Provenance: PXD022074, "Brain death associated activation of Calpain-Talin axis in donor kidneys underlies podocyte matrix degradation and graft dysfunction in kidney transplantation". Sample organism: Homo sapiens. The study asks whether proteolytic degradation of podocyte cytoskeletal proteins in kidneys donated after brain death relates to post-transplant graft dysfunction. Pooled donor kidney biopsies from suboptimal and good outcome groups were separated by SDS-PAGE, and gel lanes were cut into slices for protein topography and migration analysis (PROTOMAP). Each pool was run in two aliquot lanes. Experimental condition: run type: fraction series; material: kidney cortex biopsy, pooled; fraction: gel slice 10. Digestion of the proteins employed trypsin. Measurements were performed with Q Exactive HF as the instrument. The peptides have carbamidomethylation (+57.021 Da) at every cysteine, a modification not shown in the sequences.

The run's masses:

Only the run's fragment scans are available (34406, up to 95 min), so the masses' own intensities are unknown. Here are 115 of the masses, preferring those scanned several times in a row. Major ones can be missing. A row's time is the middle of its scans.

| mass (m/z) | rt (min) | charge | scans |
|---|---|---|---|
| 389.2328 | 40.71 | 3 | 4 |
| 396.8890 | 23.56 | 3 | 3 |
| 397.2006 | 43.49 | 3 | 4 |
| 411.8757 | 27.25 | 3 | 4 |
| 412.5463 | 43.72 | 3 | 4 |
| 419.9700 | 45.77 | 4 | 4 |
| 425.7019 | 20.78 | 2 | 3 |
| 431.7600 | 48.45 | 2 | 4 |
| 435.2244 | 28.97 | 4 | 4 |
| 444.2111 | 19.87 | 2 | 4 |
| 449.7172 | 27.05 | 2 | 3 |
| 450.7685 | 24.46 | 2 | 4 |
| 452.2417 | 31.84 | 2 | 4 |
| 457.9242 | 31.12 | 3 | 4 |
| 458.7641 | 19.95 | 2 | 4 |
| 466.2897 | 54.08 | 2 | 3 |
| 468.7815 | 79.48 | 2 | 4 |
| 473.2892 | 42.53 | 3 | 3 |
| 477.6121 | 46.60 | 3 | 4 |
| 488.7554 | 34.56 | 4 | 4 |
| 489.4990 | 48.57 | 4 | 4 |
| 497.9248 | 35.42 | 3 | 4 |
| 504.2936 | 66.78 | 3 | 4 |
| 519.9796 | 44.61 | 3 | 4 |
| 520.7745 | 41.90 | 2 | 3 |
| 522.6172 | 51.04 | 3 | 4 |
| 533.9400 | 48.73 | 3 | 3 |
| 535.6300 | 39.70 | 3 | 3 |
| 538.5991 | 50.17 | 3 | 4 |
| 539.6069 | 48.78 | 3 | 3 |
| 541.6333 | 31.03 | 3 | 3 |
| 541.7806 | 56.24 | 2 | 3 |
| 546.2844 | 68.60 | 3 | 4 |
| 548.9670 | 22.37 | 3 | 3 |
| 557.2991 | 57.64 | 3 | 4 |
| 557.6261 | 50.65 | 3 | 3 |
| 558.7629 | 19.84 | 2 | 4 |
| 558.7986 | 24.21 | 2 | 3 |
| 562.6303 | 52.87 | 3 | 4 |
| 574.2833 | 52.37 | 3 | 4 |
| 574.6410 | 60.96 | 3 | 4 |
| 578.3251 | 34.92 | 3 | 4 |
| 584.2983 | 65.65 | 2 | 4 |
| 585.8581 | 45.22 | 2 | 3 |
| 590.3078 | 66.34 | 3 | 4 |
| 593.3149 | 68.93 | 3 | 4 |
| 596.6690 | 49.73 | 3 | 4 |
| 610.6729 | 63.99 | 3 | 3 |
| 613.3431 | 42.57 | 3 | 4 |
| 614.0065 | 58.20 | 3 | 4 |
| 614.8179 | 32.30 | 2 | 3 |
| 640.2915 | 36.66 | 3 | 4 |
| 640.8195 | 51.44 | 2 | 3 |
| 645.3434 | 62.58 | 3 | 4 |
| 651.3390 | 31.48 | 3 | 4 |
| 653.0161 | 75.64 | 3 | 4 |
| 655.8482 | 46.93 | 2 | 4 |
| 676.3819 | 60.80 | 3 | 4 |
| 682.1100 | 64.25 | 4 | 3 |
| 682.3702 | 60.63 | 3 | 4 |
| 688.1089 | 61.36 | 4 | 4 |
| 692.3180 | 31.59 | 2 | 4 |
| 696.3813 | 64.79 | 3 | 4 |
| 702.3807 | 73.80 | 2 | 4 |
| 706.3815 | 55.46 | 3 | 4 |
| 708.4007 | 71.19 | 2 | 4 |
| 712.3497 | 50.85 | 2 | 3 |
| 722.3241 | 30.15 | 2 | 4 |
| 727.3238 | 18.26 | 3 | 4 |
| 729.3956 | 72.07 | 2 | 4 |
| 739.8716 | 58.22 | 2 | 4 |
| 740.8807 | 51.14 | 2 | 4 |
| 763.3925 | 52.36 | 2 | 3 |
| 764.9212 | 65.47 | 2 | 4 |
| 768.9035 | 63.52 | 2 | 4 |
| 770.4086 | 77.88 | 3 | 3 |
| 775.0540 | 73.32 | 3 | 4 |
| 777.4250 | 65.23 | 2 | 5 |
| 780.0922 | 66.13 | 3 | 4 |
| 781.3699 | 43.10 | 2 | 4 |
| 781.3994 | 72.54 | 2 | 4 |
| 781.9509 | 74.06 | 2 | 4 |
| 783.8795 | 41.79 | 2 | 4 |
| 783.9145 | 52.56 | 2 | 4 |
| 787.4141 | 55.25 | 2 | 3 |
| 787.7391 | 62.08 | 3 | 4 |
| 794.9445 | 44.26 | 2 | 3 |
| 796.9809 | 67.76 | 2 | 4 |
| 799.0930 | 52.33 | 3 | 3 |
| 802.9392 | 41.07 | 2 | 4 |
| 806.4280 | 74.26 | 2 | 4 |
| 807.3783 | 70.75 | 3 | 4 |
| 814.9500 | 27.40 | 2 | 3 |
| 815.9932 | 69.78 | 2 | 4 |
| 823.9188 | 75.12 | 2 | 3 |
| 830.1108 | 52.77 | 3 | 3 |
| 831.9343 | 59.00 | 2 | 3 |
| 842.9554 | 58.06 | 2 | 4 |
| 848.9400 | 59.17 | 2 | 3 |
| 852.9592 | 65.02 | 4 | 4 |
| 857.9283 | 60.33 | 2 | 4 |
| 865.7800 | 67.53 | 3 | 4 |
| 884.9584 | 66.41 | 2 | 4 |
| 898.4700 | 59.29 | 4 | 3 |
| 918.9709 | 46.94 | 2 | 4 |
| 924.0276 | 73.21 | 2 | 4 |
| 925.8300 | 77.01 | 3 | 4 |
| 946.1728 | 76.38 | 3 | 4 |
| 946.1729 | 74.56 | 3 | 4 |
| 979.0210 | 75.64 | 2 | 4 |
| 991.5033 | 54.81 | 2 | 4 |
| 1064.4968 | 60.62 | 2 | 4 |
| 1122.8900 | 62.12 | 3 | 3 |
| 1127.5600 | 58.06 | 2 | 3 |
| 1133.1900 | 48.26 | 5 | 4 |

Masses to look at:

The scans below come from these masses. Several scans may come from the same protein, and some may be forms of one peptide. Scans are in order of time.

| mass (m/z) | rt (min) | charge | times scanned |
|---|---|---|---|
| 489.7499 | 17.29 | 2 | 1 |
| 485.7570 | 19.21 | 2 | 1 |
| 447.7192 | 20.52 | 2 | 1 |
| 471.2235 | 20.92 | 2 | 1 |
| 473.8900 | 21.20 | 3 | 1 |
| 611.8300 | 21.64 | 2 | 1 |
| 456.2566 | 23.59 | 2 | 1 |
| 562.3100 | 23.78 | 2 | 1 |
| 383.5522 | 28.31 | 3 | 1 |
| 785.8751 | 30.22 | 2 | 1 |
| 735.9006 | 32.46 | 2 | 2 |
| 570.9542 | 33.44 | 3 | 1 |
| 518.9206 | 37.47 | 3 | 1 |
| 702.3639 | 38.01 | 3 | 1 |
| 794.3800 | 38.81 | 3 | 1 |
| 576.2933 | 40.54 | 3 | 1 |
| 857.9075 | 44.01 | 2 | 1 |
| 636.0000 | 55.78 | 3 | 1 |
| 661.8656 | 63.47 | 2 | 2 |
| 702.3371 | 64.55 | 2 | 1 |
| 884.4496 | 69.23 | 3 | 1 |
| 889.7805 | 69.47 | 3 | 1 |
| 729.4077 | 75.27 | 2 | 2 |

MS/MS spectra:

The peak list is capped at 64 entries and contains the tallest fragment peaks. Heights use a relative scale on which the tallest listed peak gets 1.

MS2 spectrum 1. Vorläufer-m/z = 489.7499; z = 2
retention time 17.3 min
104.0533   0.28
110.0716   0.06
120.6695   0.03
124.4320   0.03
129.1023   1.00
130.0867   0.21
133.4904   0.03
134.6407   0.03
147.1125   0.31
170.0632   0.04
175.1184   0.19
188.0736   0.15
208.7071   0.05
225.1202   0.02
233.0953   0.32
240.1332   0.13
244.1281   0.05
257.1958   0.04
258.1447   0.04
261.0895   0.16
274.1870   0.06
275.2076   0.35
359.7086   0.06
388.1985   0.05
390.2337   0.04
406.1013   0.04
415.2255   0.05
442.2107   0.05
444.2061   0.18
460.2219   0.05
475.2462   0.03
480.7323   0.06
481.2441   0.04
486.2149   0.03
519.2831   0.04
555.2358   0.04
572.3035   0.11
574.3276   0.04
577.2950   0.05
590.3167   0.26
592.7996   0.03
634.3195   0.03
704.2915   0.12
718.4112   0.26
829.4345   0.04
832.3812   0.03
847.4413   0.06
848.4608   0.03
Peak labels: 147.1125 -> y1 +K; 275.2076 -> y2 +K; 390.2337 -> y3 +D; 519.2831 -> y4 +E; 590.3167 -> y5 +A; 718.4112 -> y6 +K; 359.7086 -> y6(2+); 847.4413 -> y7 +E; 261.0895 -> b2 +ME; 460.2219 -> b4 +KA; 704.2915 -> b6 +ED; 832.3812 -> b7 +K; 129.1023 -> y1-18; 130.0867 -> y1-17; 257.1958 -> y2-18; 572.3035 -> y5-18; 829.4345 -> y7-18; 415.2255 -> y7-18(2+); 442.2107 -> b4-18; 233.0953 -> a2; 240.1332 -> int(EK-18); 244.1281 -> int(DK); 258.1447 -> int(EK); 444.2061 -> int(KAED); 104.0533 -> imm(M)
Rank 1: MEKAEDKK
Match probability: 0.99
Not ruled out: none

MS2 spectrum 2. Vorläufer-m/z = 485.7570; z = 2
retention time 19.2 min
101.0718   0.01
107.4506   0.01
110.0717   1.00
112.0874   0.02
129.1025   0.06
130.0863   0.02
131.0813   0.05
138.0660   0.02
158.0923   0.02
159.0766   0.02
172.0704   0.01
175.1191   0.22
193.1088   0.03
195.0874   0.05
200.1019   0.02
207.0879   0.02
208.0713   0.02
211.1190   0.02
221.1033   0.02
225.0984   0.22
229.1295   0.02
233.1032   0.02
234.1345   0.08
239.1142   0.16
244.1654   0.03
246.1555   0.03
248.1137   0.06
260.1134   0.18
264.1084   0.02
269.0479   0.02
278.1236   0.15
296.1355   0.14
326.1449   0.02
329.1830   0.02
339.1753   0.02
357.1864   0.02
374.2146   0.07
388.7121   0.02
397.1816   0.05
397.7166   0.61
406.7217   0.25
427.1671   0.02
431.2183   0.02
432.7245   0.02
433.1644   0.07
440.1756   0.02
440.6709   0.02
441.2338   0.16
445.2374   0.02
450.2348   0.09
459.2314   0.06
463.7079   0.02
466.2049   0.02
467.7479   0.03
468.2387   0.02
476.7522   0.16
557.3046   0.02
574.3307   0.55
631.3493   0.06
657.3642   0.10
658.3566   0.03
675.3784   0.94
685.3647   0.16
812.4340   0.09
Peak labels: 175.1191 -> y1 +R; 246.1555 -> y2 +A; 374.2146 -> y3 +Q; 574.3307 -> y5 +SL; 675.3784 -> y6 +T; 812.4340 -> y7 +H; 406.7217 -> y7(2+); 450.2348 -> y8(2+) +S; 159.0766 -> b2 +AS; 296.1355 -> b3 +H; 397.1816 -> b4 +T; 158.0923 -> y1-17; 229.1295 -> y2-17; 357.1864 -> y3-17; 557.3046 -> y5-17; 657.3642 -> y6-18; 658.3566 -> y6-17; 397.7166 -> y7-18(2+); 441.2338 -> y8-18(2+); 278.1236 -> b3-18; 466.2049 -> b5-18; 131.0813 -> a2; 476.7522 -> p-18(2+); 200.1019 -> int(QA); 207.0879 -> int(SH-18); 211.1190 -> int(HT-28); 221.1033 -> int(HT-18); 225.0984 -> int(SH); 239.1142 -> int(HT); 326.1449 -> int(SHT); 329.1830 -> int(SLQ); 101.0718 -> imm(Q); 110.0717 -> imm(H); 112.0874 -> imm(R-17)
Rank 1: ASHTSLQAR
Match probability: 0.99
Not ruled out: none

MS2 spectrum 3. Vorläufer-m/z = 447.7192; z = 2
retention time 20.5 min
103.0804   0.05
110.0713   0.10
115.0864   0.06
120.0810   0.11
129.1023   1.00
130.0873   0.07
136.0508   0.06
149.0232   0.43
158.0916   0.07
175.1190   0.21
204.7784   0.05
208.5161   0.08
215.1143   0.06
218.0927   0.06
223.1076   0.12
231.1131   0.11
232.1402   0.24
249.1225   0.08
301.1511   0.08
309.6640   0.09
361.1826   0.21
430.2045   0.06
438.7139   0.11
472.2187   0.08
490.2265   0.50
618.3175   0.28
Peak labels: 175.1190 -> y1 +R; 232.1402 -> y2 +G; 361.1826 -> y3 +E; 490.2265 -> y4 +E; 618.3175 -> y5 +K; 309.6640 -> y5(2+); 158.0916 -> y1-17; 215.1143 -> y2-17; 472.2187 -> y4-18; 301.1511 -> y5-17(2+); 249.1225 -> a2; 438.7139 -> p-18(2+); 120.0810 -> imm(F)
Rank 1: EFKEEGR
Match probability: 0.99
Not ruled out: none

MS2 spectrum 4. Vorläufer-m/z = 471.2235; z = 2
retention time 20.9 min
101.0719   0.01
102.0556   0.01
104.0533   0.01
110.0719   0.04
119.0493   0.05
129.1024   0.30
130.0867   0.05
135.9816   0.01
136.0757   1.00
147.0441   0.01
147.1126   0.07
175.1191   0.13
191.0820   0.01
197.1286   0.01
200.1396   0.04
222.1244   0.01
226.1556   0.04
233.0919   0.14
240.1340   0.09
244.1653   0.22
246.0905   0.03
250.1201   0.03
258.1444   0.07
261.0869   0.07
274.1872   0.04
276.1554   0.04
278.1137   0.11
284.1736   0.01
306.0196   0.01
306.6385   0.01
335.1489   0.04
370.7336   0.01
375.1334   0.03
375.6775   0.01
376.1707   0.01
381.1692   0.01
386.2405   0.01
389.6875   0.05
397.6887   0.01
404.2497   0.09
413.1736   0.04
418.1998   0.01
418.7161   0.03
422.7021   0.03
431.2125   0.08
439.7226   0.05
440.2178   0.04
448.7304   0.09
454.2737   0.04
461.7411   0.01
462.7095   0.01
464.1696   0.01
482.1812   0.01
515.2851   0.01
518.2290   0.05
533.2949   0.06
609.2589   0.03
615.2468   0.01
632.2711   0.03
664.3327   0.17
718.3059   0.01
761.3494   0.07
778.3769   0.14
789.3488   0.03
Peak labels: 147.1126 -> y1 +K; 276.1554 -> y2 +E; 404.2497 -> y3 +K; 533.2949 -> y4 +E; 664.3327 -> y5 +M; 778.3769 -> y6 +N; 389.6875 -> y6(2+); 278.1137 -> b2 +YN; 129.1024 -> y1-18; 130.0867 -> y1-17; 258.1444 -> y2-18; 386.2405 -> y3-18; 515.2851 -> y4-18; 761.3494 -> y6-17; 261.0869 -> b2-17; 250.1201 -> a2; 462.7095 -> p-17(2+); 246.0905 -> int(NM); 375.1334 -> int(NME); 518.2290 -> int(MEKE); 102.0556 -> imm(E); 104.0533 -> imm(M); 136.0757 -> imm(Y)
Rank 1: YNMEKEK
Match probability: 0.99
Not ruled out: none

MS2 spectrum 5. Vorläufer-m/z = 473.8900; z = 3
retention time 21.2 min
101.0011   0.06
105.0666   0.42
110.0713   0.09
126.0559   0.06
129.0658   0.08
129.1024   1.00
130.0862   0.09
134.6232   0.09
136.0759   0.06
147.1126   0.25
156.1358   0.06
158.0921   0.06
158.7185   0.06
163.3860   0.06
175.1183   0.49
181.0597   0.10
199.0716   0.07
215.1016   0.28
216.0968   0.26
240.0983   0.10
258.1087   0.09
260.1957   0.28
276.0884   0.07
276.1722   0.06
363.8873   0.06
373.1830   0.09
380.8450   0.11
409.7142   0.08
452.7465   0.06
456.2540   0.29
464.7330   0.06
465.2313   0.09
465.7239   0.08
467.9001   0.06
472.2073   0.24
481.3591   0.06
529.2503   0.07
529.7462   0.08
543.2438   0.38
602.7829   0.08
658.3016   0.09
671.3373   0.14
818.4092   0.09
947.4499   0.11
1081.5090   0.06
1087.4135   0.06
Peak labels: 175.1183 -> y1 +R; 472.2073 -> y3 +HC; 543.2438 -> y4 +A; 671.3373 -> y5 +K; 818.4092 -> y6 +F; 409.7142 -> y6(2+); 947.4499 -> y7 +E; 602.7829 -> y9(2+) +EQ; 216.0968 -> b2 +SQ; 158.0921 -> y1-17; 529.2503 -> y8-18(2+); 529.7462 -> y8-17(2+); 658.3016 -> y10-17(2+); 199.0716 -> b2-17; 465.7239 -> b8-18(2+); 110.0713 -> imm(H)
Rank 1: SQEQEFKAHCR
Match probability: 0.90
Not ruled out: none

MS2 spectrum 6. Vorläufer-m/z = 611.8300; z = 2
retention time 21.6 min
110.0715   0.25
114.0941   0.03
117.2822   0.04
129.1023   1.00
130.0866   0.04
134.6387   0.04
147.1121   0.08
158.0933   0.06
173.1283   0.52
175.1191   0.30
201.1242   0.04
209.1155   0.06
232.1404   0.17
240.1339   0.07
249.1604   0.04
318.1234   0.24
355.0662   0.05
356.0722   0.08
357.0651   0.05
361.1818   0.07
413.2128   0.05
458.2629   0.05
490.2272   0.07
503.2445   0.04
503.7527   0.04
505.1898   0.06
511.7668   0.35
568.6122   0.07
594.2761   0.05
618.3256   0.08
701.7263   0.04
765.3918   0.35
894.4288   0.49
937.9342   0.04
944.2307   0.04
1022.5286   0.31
Against scan 3, this peptide measures about 328.22 Da heavier. Shared peaks include that scan's y1, y2, y3, y4 and y5.
Peak labels: 175.1191 -> y1 +R; 232.1404 -> y2 +G; 361.1818 -> y3 +E; 490.2272 -> y4 +E; 618.3256 -> y5 +K; 765.3918 -> y6 +F; 894.4288 -> y7 +E; 1022.5286 -> y8 +K; 511.7668 -> y8(2+); 201.1242 -> b2 +TV; 458.2629 -> b4 +KE; 158.0933 -> y1-17; 173.1283 -> a2
Rank 1: TVKEFKEEGR
Match probability: 0.90
Not ruled out: none

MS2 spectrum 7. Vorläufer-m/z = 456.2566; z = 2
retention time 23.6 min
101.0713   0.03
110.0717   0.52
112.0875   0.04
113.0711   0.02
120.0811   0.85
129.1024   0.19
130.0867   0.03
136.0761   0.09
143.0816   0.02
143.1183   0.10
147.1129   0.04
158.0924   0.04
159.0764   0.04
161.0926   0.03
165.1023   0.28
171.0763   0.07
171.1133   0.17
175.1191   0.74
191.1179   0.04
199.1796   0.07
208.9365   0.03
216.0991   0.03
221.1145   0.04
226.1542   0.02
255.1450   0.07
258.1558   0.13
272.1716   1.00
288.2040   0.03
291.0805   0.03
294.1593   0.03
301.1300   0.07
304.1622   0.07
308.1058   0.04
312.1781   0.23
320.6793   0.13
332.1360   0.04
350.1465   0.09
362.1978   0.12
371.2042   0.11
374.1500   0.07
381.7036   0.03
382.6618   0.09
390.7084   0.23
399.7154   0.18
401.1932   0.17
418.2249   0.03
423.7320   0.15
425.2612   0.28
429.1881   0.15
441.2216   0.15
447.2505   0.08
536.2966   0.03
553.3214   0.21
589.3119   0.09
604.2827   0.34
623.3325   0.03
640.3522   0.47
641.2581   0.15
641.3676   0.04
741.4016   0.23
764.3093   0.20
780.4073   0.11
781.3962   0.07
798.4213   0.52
Peak labels: 175.1191 -> y1 +R; 312.1781 -> y2 +H; 425.2612 -> y3 +L; 553.3214 -> y4 +Q; 640.3522 -> y5 +S; 320.6793 -> y5(2+); 741.4016 -> y6 +T; 371.2042 -> y6(2+); 798.4213 -> y7 +G; 399.7154 -> y7(2+); 171.1133 -> b2 +LG; 158.0924 -> y1-17; 536.2966 -> y4-17; 623.3325 -> y5-17; 362.1978 -> y6-18(2+); 780.4073 -> y7-18; 781.3962 -> y7-17; 390.7084 -> y7-18(2+); 143.1183 -> a2; 447.2505 -> p-18(2+); 159.0764 -> int(GT); 216.0991 -> int(SQ); 101.0713 -> imm(Q); 110.0717 -> imm(H); 112.0875 -> imm(R-17)
Rank 1: LGTSQLHR
Match probability: 0.99
Not ruled out: none

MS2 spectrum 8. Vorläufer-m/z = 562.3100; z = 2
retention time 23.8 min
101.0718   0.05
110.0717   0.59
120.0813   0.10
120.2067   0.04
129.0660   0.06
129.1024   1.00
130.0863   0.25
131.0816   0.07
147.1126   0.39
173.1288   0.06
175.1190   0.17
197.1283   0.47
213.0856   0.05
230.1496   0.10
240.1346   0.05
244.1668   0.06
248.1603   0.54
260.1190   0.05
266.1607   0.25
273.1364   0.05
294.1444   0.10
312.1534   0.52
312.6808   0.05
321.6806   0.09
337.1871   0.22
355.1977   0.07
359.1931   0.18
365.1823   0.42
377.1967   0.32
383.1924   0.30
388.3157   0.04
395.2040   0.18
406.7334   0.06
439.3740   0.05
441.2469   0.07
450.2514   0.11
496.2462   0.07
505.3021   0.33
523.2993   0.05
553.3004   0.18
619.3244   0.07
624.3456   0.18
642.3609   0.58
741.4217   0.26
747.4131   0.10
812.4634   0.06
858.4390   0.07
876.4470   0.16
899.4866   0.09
Peak labels: 147.1126 -> y1 +K; 248.1603 -> y2 +T; 377.1967 -> y3 +E; 505.3021 -> y4 +K; 642.3609 -> y5 +H; 321.6806 -> y5(2+); 741.4217 -> y6 +V; 812.4634 -> y7 +A; 406.7334 -> y7(2+); 899.4866 -> y8 +S; 450.2514 -> y8(2+); 312.1534 -> b3 +[-17.0265]-QIS; 383.1924 -> b4 +A; 619.3244 -> b6 +VH; 747.4131 -> b7 +K; 876.4470 -> b8 +E; 129.1024 -> y1-18; 130.0863 -> y1-17; 230.1496 -> y2-18; 359.1931 -> y3-18; 624.3456 -> y5-18; 312.6808 -> y5-18(2+); 441.2469 -> y8-18(2+); 294.1444 -> b3-18; 365.1823 -> b4-18; 858.4390 -> b8-18; 197.1283 -> a2; 355.1977 -> a4; 553.3004 -> p-18(2+); 266.1607 -> int(HK); 395.2040 -> int(HKE); 101.0718 -> imm(Q); 110.0717 -> imm(H)
Rank 1: [-17.0265]-QISAVHKETK
Match probability: 0.99
Not ruled out: none

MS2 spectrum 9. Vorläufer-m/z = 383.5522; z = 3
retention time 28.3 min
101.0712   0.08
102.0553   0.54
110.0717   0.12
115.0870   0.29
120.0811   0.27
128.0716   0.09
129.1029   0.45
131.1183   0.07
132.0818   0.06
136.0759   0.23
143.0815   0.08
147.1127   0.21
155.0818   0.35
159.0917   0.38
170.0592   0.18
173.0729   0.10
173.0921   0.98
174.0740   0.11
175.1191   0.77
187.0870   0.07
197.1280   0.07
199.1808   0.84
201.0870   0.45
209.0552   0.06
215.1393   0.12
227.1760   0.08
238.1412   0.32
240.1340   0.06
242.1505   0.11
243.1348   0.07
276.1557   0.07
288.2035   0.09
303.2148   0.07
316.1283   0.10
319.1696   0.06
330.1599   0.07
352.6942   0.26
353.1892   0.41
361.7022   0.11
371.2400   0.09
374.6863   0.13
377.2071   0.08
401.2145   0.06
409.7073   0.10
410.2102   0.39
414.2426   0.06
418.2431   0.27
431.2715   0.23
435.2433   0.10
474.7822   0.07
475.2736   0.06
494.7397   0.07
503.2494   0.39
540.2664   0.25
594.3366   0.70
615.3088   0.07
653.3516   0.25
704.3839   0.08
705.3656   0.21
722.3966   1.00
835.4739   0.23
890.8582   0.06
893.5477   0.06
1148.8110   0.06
Peak labels: 175.1191 -> y1 +R; 303.2148 -> y2 +K; 431.2715 -> y3 +Q; 594.3366 -> y4 +Y; 722.3966 -> y5 +Q; 361.7022 -> y5(2+); 835.4739 -> y6 +I; 418.2431 -> y6(2+); 474.7822 -> y7(2+) +L; 201.0870 -> b2 +AE; 414.2426 -> y3-17; 705.3656 -> y5-17; 353.1892 -> y5-17(2+); 173.0921 -> a2; 199.1808 -> int(LI-28); 215.1393 -> int(EL-28); 227.1760 -> int(LI); 242.1505 -> int(IQ); 243.1348 -> int(EL); 101.0712 -> imm(Q); 102.0553 -> imm(E); 136.0759 -> imm(Y)
Rank 1: AELIQYQKR
Match probability: 0.99
Not ruled out: none

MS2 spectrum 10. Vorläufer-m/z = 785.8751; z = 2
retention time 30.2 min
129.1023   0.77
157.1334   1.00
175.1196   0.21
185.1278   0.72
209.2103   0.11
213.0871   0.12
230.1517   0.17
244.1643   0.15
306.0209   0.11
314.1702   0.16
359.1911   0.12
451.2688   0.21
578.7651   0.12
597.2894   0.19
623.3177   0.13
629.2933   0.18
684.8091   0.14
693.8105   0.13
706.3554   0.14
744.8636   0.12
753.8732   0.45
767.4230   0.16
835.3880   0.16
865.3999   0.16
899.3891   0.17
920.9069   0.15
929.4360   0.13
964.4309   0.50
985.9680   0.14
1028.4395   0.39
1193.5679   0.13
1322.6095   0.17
Peak labels: 175.1196 -> y1 +R; 451.2688 -> y3 +YI; 623.3177 -> y5 +GD; 899.3891 -> y7 +EM[+15.9949]; 1028.4395 -> y8 +E; 578.7651 -> y9(2+) +K; 629.2933 -> y10(2+) +T; 693.8105 -> y11(2+) +E; 185.1278 -> b2 +AI; 314.1702 -> b3 +E; 706.3554 -> y6-64; 835.3880 -> y7-64; 964.4309 -> y8-64; 597.2894 -> y10-64(2+); 684.8091 -> y11-18(2+); 157.1334 -> a2; 753.8732 -> p-64(2+); 230.1517 -> int(TK); 359.1911 -> int(ETK)
Rank 1: AIETKEEM[+15.9949]GDYIR
Match probability: 0.99
Not ruled out: none

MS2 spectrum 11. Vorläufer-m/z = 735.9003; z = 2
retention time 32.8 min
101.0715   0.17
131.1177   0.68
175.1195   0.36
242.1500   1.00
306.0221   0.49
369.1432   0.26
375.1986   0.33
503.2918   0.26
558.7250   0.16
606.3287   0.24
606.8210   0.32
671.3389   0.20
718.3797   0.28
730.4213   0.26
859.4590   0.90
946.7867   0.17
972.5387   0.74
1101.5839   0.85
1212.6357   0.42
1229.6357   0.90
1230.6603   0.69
Peak labels: 175.1195 -> y1 +R; 375.1986 -> y3 +AE; 503.2918 -> y4 +K; 730.4213 -> y6 +NL; 859.4590 -> y7 +E; 972.5387 -> y8 +I; 1101.5839 -> y9 +E; 1229.6357 -> y10 +Q; 242.1500 -> b2 +LQ; 1212.6357 -> y10-17; 606.3287 -> y10-18(2+); 606.8210 -> y10-17(2+); 101.0715 -> imm(Q)
Rank 1: LQQEIENLKAER
Match probability: 0.99
Not ruled out: none

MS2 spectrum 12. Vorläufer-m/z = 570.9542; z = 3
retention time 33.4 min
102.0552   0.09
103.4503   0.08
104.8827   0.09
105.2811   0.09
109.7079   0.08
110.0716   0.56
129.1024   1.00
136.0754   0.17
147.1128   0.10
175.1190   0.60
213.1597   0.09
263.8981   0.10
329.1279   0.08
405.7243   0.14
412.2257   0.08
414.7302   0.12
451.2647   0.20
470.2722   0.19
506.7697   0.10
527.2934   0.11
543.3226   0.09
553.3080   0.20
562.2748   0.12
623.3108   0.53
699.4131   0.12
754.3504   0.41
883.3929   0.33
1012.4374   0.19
Compared with scan 10, this peptide measures about 140.11 Da heavier. The peaks in common include scan 10's y1, y3 and y5.
Peak labels: 175.1190 -> y1 +R; 451.2647 -> y3 +YI; 623.3108 -> y5 +GD; 754.3504 -> y6 +M; 883.3929 -> y7 +E; 1012.4374 -> y8 +E; 470.2722 -> b4; 699.4131 -> b6 +TK; 414.7302 -> b7(2+) +E; 553.3080 -> b5-18; 405.7243 -> b7-18(2+); 102.0552 -> imm(E); 136.0754 -> imm(Y)
Rank 1: RAIETKEEMGDYIR
Match probability: 0.99
Not ruled out: none

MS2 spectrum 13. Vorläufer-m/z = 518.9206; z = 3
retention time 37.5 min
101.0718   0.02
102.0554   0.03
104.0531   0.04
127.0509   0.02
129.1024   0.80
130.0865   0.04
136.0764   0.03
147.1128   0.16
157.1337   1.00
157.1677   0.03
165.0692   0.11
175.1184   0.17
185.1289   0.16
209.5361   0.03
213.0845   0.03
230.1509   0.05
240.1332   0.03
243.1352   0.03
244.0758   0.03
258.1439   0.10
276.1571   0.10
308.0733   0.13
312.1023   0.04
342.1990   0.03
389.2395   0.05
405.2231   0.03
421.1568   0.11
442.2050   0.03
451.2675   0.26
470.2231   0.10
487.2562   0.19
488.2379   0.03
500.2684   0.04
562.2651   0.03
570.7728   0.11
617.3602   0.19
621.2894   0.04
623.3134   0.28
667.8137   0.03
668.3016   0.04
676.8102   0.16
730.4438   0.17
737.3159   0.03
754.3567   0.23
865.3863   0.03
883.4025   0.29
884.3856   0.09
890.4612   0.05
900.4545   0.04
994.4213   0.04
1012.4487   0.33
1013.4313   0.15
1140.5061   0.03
Against scan 10, the neutral mass is about 16.00 Da lighter. The peaks in common include that scan's b2, y1, y3 and y5. Moved by the same mass, divided by the ion's charge: scan 10's y7 to 883.4025, y8 to 1012.4487, y9(2+) to 570.7728, y10(2+) to 621.2894.
Peak labels: 175.1184 -> y1 +R; 451.2675 -> y3 +YI; 623.3134 -> y5 +GD; 754.3567 -> y6 +M; 883.4025 -> y7 +E; 442.2050 -> y7(2+); 1012.4487 -> y8 +E; 570.7728 -> y9(2+) +K; 621.2894 -> y10(2+) +T; 185.1289 -> b2 +AI; 865.3863 -> y7-18; 994.4213 -> y8-18; 562.2651 -> y9-17(2+); 676.8102 -> y11-18(2+); 157.1337 -> a2; 230.1509 -> int(TK); 240.1332 -> int(KE-18); 243.1352 -> int(IE); 258.1439 -> int(KE); 488.2379 -> int(ETKE); 102.0554 -> imm(E); 104.0531 -> imm(M); 136.0764 -> imm(Y)
Rank 1: AIETKEEMGDYIR
Match probability: 0.99
Not ruled out: none

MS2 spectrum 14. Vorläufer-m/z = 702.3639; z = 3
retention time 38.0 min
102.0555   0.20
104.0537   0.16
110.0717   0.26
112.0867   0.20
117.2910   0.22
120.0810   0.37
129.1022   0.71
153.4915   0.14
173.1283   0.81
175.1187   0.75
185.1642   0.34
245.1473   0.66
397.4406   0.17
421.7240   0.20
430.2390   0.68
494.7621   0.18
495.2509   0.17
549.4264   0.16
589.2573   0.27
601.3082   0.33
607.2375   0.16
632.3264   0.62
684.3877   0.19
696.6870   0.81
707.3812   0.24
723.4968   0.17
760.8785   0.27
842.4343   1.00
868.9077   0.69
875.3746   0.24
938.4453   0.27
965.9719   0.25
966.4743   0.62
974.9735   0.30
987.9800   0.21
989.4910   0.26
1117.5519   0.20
Peak labels: 175.1187 -> y1 +R; 245.1473 -> y4(2+) +SAR; 430.2390 -> y7(2+) +QLE; 494.7621 -> y8(2+) +E; 632.3264 -> y10(2+) +FQ; 760.8785 -> y12(2+) +QE; 868.9077 -> y14(2+) +SE; 842.4343 -> b7; 421.7240 -> b7(2+); 989.4910 -> b8 +F; 495.2509 -> b8(2+); 1117.5519 -> b9 +Q; 965.9719 -> b16(2+); 601.3082 -> y5-17; 938.4453 -> y15-17(2+); 987.9800 -> y16-17(2+); 185.1642 -> a2; 696.6870 -> p-17(3+); 102.0555 -> imm(E); 112.0867 -> imm(R-17); 120.0810 -> imm(F)
Rank 1: IVRSEQEFQEQLESARR
Match probability: 0.99
Not ruled out: none

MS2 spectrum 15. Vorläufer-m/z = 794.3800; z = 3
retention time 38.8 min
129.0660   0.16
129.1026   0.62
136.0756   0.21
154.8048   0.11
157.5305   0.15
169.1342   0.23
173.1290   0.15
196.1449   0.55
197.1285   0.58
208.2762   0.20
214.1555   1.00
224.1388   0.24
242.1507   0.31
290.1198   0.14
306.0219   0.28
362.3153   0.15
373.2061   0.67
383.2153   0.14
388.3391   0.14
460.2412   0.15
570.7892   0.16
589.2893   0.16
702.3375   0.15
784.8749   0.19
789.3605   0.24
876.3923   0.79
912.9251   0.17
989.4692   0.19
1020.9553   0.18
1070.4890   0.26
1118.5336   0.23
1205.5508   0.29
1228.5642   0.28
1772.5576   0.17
Peak labels: 373.2061 -> y3 +PEK; 460.2412 -> y4 +S; 589.2893 -> y5 +E; 789.3605 -> y7 +AE; 876.3923 -> y8 +S; 989.4692 -> y9 +L; 1118.5336 -> y10 +E; 1205.5508 -> y11 +S; 912.9251 -> y16(2+); 1020.9553 -> y18(2+) +SE; 1070.4890 -> y19(2+) +V; 242.1507 -> b2 +QI; 129.1026 -> y1-18; 224.1388 -> b2-18; 702.3375 -> b6-18; 214.1555 -> a2; 136.0756 -> imm(Y)
Rank 1: QIVSEYAEKQSELSAEESPEK
Match probability: 0.99
Not ruled out: none

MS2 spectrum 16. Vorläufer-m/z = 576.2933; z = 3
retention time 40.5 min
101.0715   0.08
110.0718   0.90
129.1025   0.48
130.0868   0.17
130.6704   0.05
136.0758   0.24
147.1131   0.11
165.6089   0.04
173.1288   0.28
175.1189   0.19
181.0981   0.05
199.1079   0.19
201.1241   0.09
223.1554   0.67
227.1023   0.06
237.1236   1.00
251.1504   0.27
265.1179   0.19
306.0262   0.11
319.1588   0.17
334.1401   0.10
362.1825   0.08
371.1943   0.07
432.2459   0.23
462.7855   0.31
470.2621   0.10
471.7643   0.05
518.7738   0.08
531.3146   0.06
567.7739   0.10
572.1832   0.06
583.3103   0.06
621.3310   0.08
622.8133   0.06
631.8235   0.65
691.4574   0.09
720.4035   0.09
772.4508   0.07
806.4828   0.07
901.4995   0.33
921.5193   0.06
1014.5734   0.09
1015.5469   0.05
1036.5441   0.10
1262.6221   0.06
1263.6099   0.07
Peak labels: 147.1131 -> y1 +K; 691.4574 -> y5; 806.4828 -> y6 +D; 921.5193 -> y7 +D; 1036.5441 -> y8 +D; 518.7738 -> y8(2+); 1262.6221 -> y10 +PE; 631.8235 -> y10(2+); 265.1179 -> b2 +TY; 129.1025 -> y1-18; 130.0868 -> y1-17; 622.8133 -> y10-18(2+); 334.1401 -> b3-18; 237.1236 -> a2; 572.1832 -> int(PEDDD); 136.0758 -> imm(Y)
Rank 1: TYSLPEDDDFIKRK
Match probability: 0.99
Not ruled out: none
Apparently also in the isolation window: HIEIQVLGDK, charge 2, m/z 576.32; its peaks: 251.1504 -> b2; 319.1588 -> y3; 432.2459 -> y4; 531.3146 -> y5; 621.3310 -> b5; 720.4035 -> b6; 772.4508 -> y7; 901.4995 -> y8

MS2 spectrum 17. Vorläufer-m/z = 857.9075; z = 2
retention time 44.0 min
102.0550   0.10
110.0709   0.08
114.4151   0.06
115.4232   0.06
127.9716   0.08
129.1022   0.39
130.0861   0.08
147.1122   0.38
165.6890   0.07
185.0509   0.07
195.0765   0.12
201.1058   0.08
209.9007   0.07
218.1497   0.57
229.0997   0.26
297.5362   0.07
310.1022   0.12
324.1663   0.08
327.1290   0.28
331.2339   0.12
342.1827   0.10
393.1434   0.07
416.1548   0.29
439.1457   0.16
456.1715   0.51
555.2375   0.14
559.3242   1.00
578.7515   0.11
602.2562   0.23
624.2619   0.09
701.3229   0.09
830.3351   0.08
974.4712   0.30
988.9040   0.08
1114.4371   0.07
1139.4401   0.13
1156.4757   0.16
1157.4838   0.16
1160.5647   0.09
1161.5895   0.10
Peak labels: 147.1122 -> y1 +K; 218.1497 -> y2 +A; 331.2339 -> y3 +I; 559.3242 -> y5 +PM; 974.4712 -> y8 +HYD; 1160.5647 -> y10 +SV; 327.1290 -> b3 +[+26.0157]-QGD; 456.1715 -> b4 +E; 555.2375 -> b5 +V; 1156.4757 -> b10; 578.7515 -> b10(2+); 129.1022 -> y1-18; 130.0861 -> y1-17; 195.0765 -> b2-17; 310.1022 -> b3-17; 439.1457 -> b4-17; 624.2619 -> b6-18; 201.1058 -> int(PM-28); 229.0997 -> int(PM); 324.1663 -> int(SVH); 342.1827 -> int(PMI); 416.1548 -> int(HYD); 102.0550 -> imm(E); 110.0709 -> imm(H); 1157.4838 -> b10 iso1
Rank 1: [+26.0157]-QGDEVSVHYDPMIAK
Match probability: 0.85
Not ruled out: none

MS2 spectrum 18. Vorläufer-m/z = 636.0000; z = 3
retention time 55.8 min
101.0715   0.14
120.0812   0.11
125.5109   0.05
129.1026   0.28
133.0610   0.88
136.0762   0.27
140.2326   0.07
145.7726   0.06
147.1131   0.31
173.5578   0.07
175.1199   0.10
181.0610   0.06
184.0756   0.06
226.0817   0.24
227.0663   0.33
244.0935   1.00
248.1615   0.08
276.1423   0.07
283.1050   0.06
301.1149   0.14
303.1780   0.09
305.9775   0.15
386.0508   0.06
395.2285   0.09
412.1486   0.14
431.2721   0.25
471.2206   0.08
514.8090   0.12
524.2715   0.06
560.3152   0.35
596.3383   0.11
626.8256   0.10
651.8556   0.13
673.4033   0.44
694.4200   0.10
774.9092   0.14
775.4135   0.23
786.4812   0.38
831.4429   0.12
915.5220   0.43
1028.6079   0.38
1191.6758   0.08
Peak labels: 175.1199 -> y1 +R; 303.1780 -> y2 +Q; 431.2721 -> y3 +K; 560.3152 -> y4 +E; 673.4033 -> y5 +L; 786.4812 -> y6 +L; 915.5220 -> y7 +E; 1028.6079 -> y8 +L; 514.8090 -> y8(2+); 1191.6758 -> y9 +Y; 596.3383 -> y9(2+); 774.9092 -> y12(2+) +NDQ; 831.4429 -> y13(2+) +L; 244.0935 -> b2 +DQ; 471.2206 -> b4 +LN; 651.8556 -> y10-17(2+); 226.0817 -> b2-18; 227.0663 -> b2-17; 101.0715 -> imm(Q); 136.0762 -> imm(Y); 775.4135 -> y12(2+) iso1
Rank 1: DQLNDQYLELLEKQR selected as M+1
Match probability: 0.99
Not ruled out: none

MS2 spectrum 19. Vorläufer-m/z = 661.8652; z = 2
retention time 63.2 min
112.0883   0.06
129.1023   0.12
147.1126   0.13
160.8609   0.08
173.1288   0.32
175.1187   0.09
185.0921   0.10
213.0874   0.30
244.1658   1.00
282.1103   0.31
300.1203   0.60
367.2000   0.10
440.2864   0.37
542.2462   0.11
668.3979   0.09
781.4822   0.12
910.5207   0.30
Peak labels: 147.1126 -> y1 +K; 244.1658 -> y2 +P; 440.2864 -> y4 +PV; 668.3979 -> y6 +DI; 781.4822 -> y7 +I; 910.5207 -> y8 +E; 213.0874 -> b2 +[+26.0157]-EG; 300.1203 -> b3 +S; 542.2462 -> b5 +IE; 129.1023 -> y1-18; 282.1103 -> b3-18; 185.0921 -> a2
Rank 1: [+26.0157]-EGSIEIDIPVPK
Match probability: 0.90
Not ruled out: none

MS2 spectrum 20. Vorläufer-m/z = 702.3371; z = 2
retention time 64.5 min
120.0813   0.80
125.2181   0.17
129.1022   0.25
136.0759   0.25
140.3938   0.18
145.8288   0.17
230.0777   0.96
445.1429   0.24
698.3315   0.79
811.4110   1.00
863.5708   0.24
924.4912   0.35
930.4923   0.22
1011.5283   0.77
Peak labels: 698.3315 -> y5; 811.4110 -> y6 +L; 924.4912 -> y7 +L; 1011.5283 -> y8 +S; 230.0777 -> b2 +DN; 136.0759 -> imm(Y)
Rank 1: DNYSLLSYICR
Match probability: 0.99
Not ruled out: none

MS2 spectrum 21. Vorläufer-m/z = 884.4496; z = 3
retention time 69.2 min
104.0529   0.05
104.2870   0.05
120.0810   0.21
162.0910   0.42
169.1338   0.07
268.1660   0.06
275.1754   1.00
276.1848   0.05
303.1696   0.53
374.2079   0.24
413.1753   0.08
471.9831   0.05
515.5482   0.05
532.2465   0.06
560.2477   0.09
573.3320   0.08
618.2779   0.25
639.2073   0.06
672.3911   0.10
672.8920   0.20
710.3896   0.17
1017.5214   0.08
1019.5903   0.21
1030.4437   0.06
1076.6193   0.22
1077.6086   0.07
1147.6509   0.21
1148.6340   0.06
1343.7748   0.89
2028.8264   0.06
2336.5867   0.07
Peak labels: 573.3320 -> y5; 710.3896 -> y6 +H; 1019.5903 -> y9 +PLV; 1076.6193 -> y10 +G; 1147.6509 -> y11 +A; 1343.7748 -> y13 +PV; 672.3911 -> y13(2+); 1017.5214 -> y19(2+); 303.1696 -> b2 +[+26.0157]-IY; 374.2079 -> b3 +A; 618.2779 -> b5 +ED; 1030.4437 -> b9; 275.1754 -> a2; 268.1660 -> int(PVA); 413.1753 -> int(PSNN); 560.2477 -> int(PSNNF); 104.0529 -> imm(M); 120.0810 -> imm(F)
Rank 1: [+26.0157]-IYAEDPSNNFMPVAGPLVHLSTPR
Match probability: 0.40
Not ruled out: none

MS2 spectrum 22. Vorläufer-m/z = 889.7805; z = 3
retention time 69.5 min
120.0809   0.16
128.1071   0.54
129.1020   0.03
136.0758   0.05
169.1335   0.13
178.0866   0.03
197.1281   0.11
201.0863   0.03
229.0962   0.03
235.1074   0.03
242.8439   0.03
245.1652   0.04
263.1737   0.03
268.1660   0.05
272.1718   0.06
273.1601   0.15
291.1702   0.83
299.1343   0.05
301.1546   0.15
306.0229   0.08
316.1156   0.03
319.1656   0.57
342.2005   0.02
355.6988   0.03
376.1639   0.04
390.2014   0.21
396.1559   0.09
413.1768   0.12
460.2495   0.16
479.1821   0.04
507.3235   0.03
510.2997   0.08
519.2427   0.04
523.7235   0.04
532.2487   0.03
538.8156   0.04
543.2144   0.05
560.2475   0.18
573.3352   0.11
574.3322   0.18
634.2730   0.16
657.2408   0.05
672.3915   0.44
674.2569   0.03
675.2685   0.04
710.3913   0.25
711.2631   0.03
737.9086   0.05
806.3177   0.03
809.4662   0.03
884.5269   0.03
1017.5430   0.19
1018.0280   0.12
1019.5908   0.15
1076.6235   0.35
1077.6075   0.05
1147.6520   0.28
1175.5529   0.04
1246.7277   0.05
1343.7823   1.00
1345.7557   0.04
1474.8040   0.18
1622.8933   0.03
Peak labels: 272.1718 -> y2 +PR; 460.2495 -> y4 +ST; 573.3352 -> y5 +L; 710.3913 -> y6 +H; 355.6988 -> y6(2+); 809.4662 -> y7 +V; 1019.5908 -> y9 +PL; 510.2997 -> y9(2+); 1076.6235 -> y10 +G; 538.8156 -> y10(2+); 1147.6520 -> y11 +A; 574.3322 -> y11(2+); 1246.7277 -> y12 +V; 1343.7823 -> y13 +P; 672.3915 -> y13(2+); 1474.8040 -> y14 +M; 737.9086 -> y14(2+); 1017.5430 -> y19(2+); 319.1656 -> b2 +[+42.0106]-IY; 390.2014 -> b3 +A; 519.2427 -> b4 +E; 634.2730 -> b5 +D; 301.1546 -> b2-18; 128.1071 -> a1; 291.1702 -> a2; 169.1335 -> int(PV-28); 197.1281 -> int(PV); 201.0863 -> int(AE); 235.1074 -> int(YA); 268.1660 -> int(PVA); 299.1343 -> int(PSN); 316.1156 -> int(AED); 376.1639 -> int(NNF); 413.1768 -> int(PSNN); 560.2475 -> int(PSNNF); 120.0809 -> imm(F); 136.0758 -> imm(Y)
Rank 1: [+42.0106]-IYAEDPSNNFMPVAGPLVHLSTPR
Match probability: 0.85
Not ruled out: none

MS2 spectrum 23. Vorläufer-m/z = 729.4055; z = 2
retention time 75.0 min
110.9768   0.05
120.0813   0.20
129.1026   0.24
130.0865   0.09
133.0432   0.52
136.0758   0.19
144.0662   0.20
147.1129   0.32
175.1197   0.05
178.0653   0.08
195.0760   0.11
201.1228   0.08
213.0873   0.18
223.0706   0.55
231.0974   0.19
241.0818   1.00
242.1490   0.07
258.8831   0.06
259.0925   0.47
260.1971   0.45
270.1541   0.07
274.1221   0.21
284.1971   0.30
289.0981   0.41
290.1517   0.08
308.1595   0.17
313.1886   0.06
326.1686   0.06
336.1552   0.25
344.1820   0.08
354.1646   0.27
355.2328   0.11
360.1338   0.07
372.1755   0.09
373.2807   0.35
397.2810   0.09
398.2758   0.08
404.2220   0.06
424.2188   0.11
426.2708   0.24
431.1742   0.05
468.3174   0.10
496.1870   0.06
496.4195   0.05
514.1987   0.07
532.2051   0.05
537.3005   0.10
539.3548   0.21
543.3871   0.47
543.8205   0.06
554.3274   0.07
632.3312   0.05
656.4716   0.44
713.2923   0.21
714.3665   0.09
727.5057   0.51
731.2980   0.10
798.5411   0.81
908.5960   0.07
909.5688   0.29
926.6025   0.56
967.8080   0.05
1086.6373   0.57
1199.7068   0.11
Peak labels: 147.1129 -> y1 +K; 260.1971 -> y2 +L; 373.2807 -> y3 +I; 543.3871 -> y5 +GL; 656.4716 -> y6 +L; 727.5057 -> y7 +A; 798.5411 -> y8 +A; 926.6025 -> y9 +Q; 1086.6373 -> y10 +C; 543.8205 -> y10(2+); 1199.7068 -> y11 +L; 259.0925 -> b2 +[+42.0106]-ES; 372.1755 -> b3 +L; 532.2051 -> b4 +C; 731.2980 -> b6 +QA; 129.1026 -> y1-18; 130.0865 -> y1-17; 909.5688 -> y9-17; 241.0818 -> b2-18; 354.1646 -> b3-18; 514.1987 -> b4-18; 713.2923 -> b6-18; 144.0662 -> a1; 231.0974 -> a2; 344.1820 -> a3; 201.1228 -> int(SL); 242.1490 -> int(ALG); 274.1221 -> int(LC); 284.1971 -> int(LGL); 289.0981 -> int(CQ); 313.1886 -> int(AALG); 355.2328 -> int(ALGL); 360.1338 -> int(CQA); 397.2810 -> int(LGLI); 133.0432 -> imm(C(cam))
Rank 1: [+42.0106]-ESLCQAALGLILK
Match probability: 0.85
Not ruled out: none

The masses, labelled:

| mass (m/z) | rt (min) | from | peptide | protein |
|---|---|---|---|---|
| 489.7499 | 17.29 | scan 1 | MEKAEDKK | CCDC93 |
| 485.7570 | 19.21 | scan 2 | ASHTSLQAR | CCDC93 |
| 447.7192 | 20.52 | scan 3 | EFKEEGR | CCDC93 |
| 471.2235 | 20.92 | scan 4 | YNMEKEK | CCDC93 |
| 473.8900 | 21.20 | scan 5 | SQEQEFKAHCR | CCDC93 |
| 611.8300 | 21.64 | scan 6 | TVKEFKEEGR | CCDC93 |
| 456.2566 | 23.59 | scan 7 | LGTSQLHR | CCDC93 |
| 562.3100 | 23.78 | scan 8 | [-17.0265]-QISAVHKETK | CCDC93 |
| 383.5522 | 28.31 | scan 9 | AELIQYQKR | CCDC93 |
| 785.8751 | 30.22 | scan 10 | AIETKEEM[+15.9949]GDYIR | CCDC93 |
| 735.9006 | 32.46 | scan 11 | LQQEIENLKAER | CCDC93 |
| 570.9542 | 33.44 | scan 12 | RAIETKEEMGDYIR | CCDC93 |
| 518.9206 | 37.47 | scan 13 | AIETKEEMGDYIR | CCDC93 |
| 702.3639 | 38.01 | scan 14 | IVRSEQEFQEQLESARR | MCCC1 |
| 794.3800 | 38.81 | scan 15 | QIVSEYAEKQSELSAEESPEK | CCDC93 |
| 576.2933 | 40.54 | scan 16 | TYSLPEDDDFIKRK | CCDC93 |
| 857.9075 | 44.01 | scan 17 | [+26.0157]-QGDEVSVHYDPMIAK | MCCC1 |
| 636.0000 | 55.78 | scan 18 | DQLNDQYLELLEKQR selected as M+1 | CCDC93 |
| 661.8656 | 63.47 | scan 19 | [+26.0157]-EGSIEIDIPVPK | MCCC1 |
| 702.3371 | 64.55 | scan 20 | DNYSLLSYICR | ARHGAP25 (or a close relative) |
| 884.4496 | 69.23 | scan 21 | [+26.0157]-IYAEDPSNNFMPVAGPLVHLSTPR (only a guess) | MCCC1, if the peptide is right |
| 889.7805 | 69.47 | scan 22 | [+42.0106]-IYAEDPSNNFMPVAGPLVHLSTPR | MCCC1 |
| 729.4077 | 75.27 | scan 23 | [+42.0106]-ESLCQAALGLILK | MCCC1 |

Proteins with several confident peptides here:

- Scans 1, 2, 3, 4, 5, 6, 7, 8, 9, 10, 11, 12, 13, 15, 16 and 18: 15 peptides of Coiled-coil domain-containing protein 93 (CCDC93, Q567U6). These scans cover residues 126-139, 149-162, 217-224, 288-316, 338-346, 398-408, 414-425, 457-463, 492-500, 507-516, 589-603 and 608-617 of its 631 residues.
- Scans 14, 17, 19, 22 and 23: 5 peptides of Methylcrotonoyl-CoA carboxylase subunit alpha, mitochondrial (MCCC1, Q96RQ3). These scans cover residues 217-233, 386-409, 422-436, 506-518 and 624-635 of its 725 residues. Scan 21 may belong here too.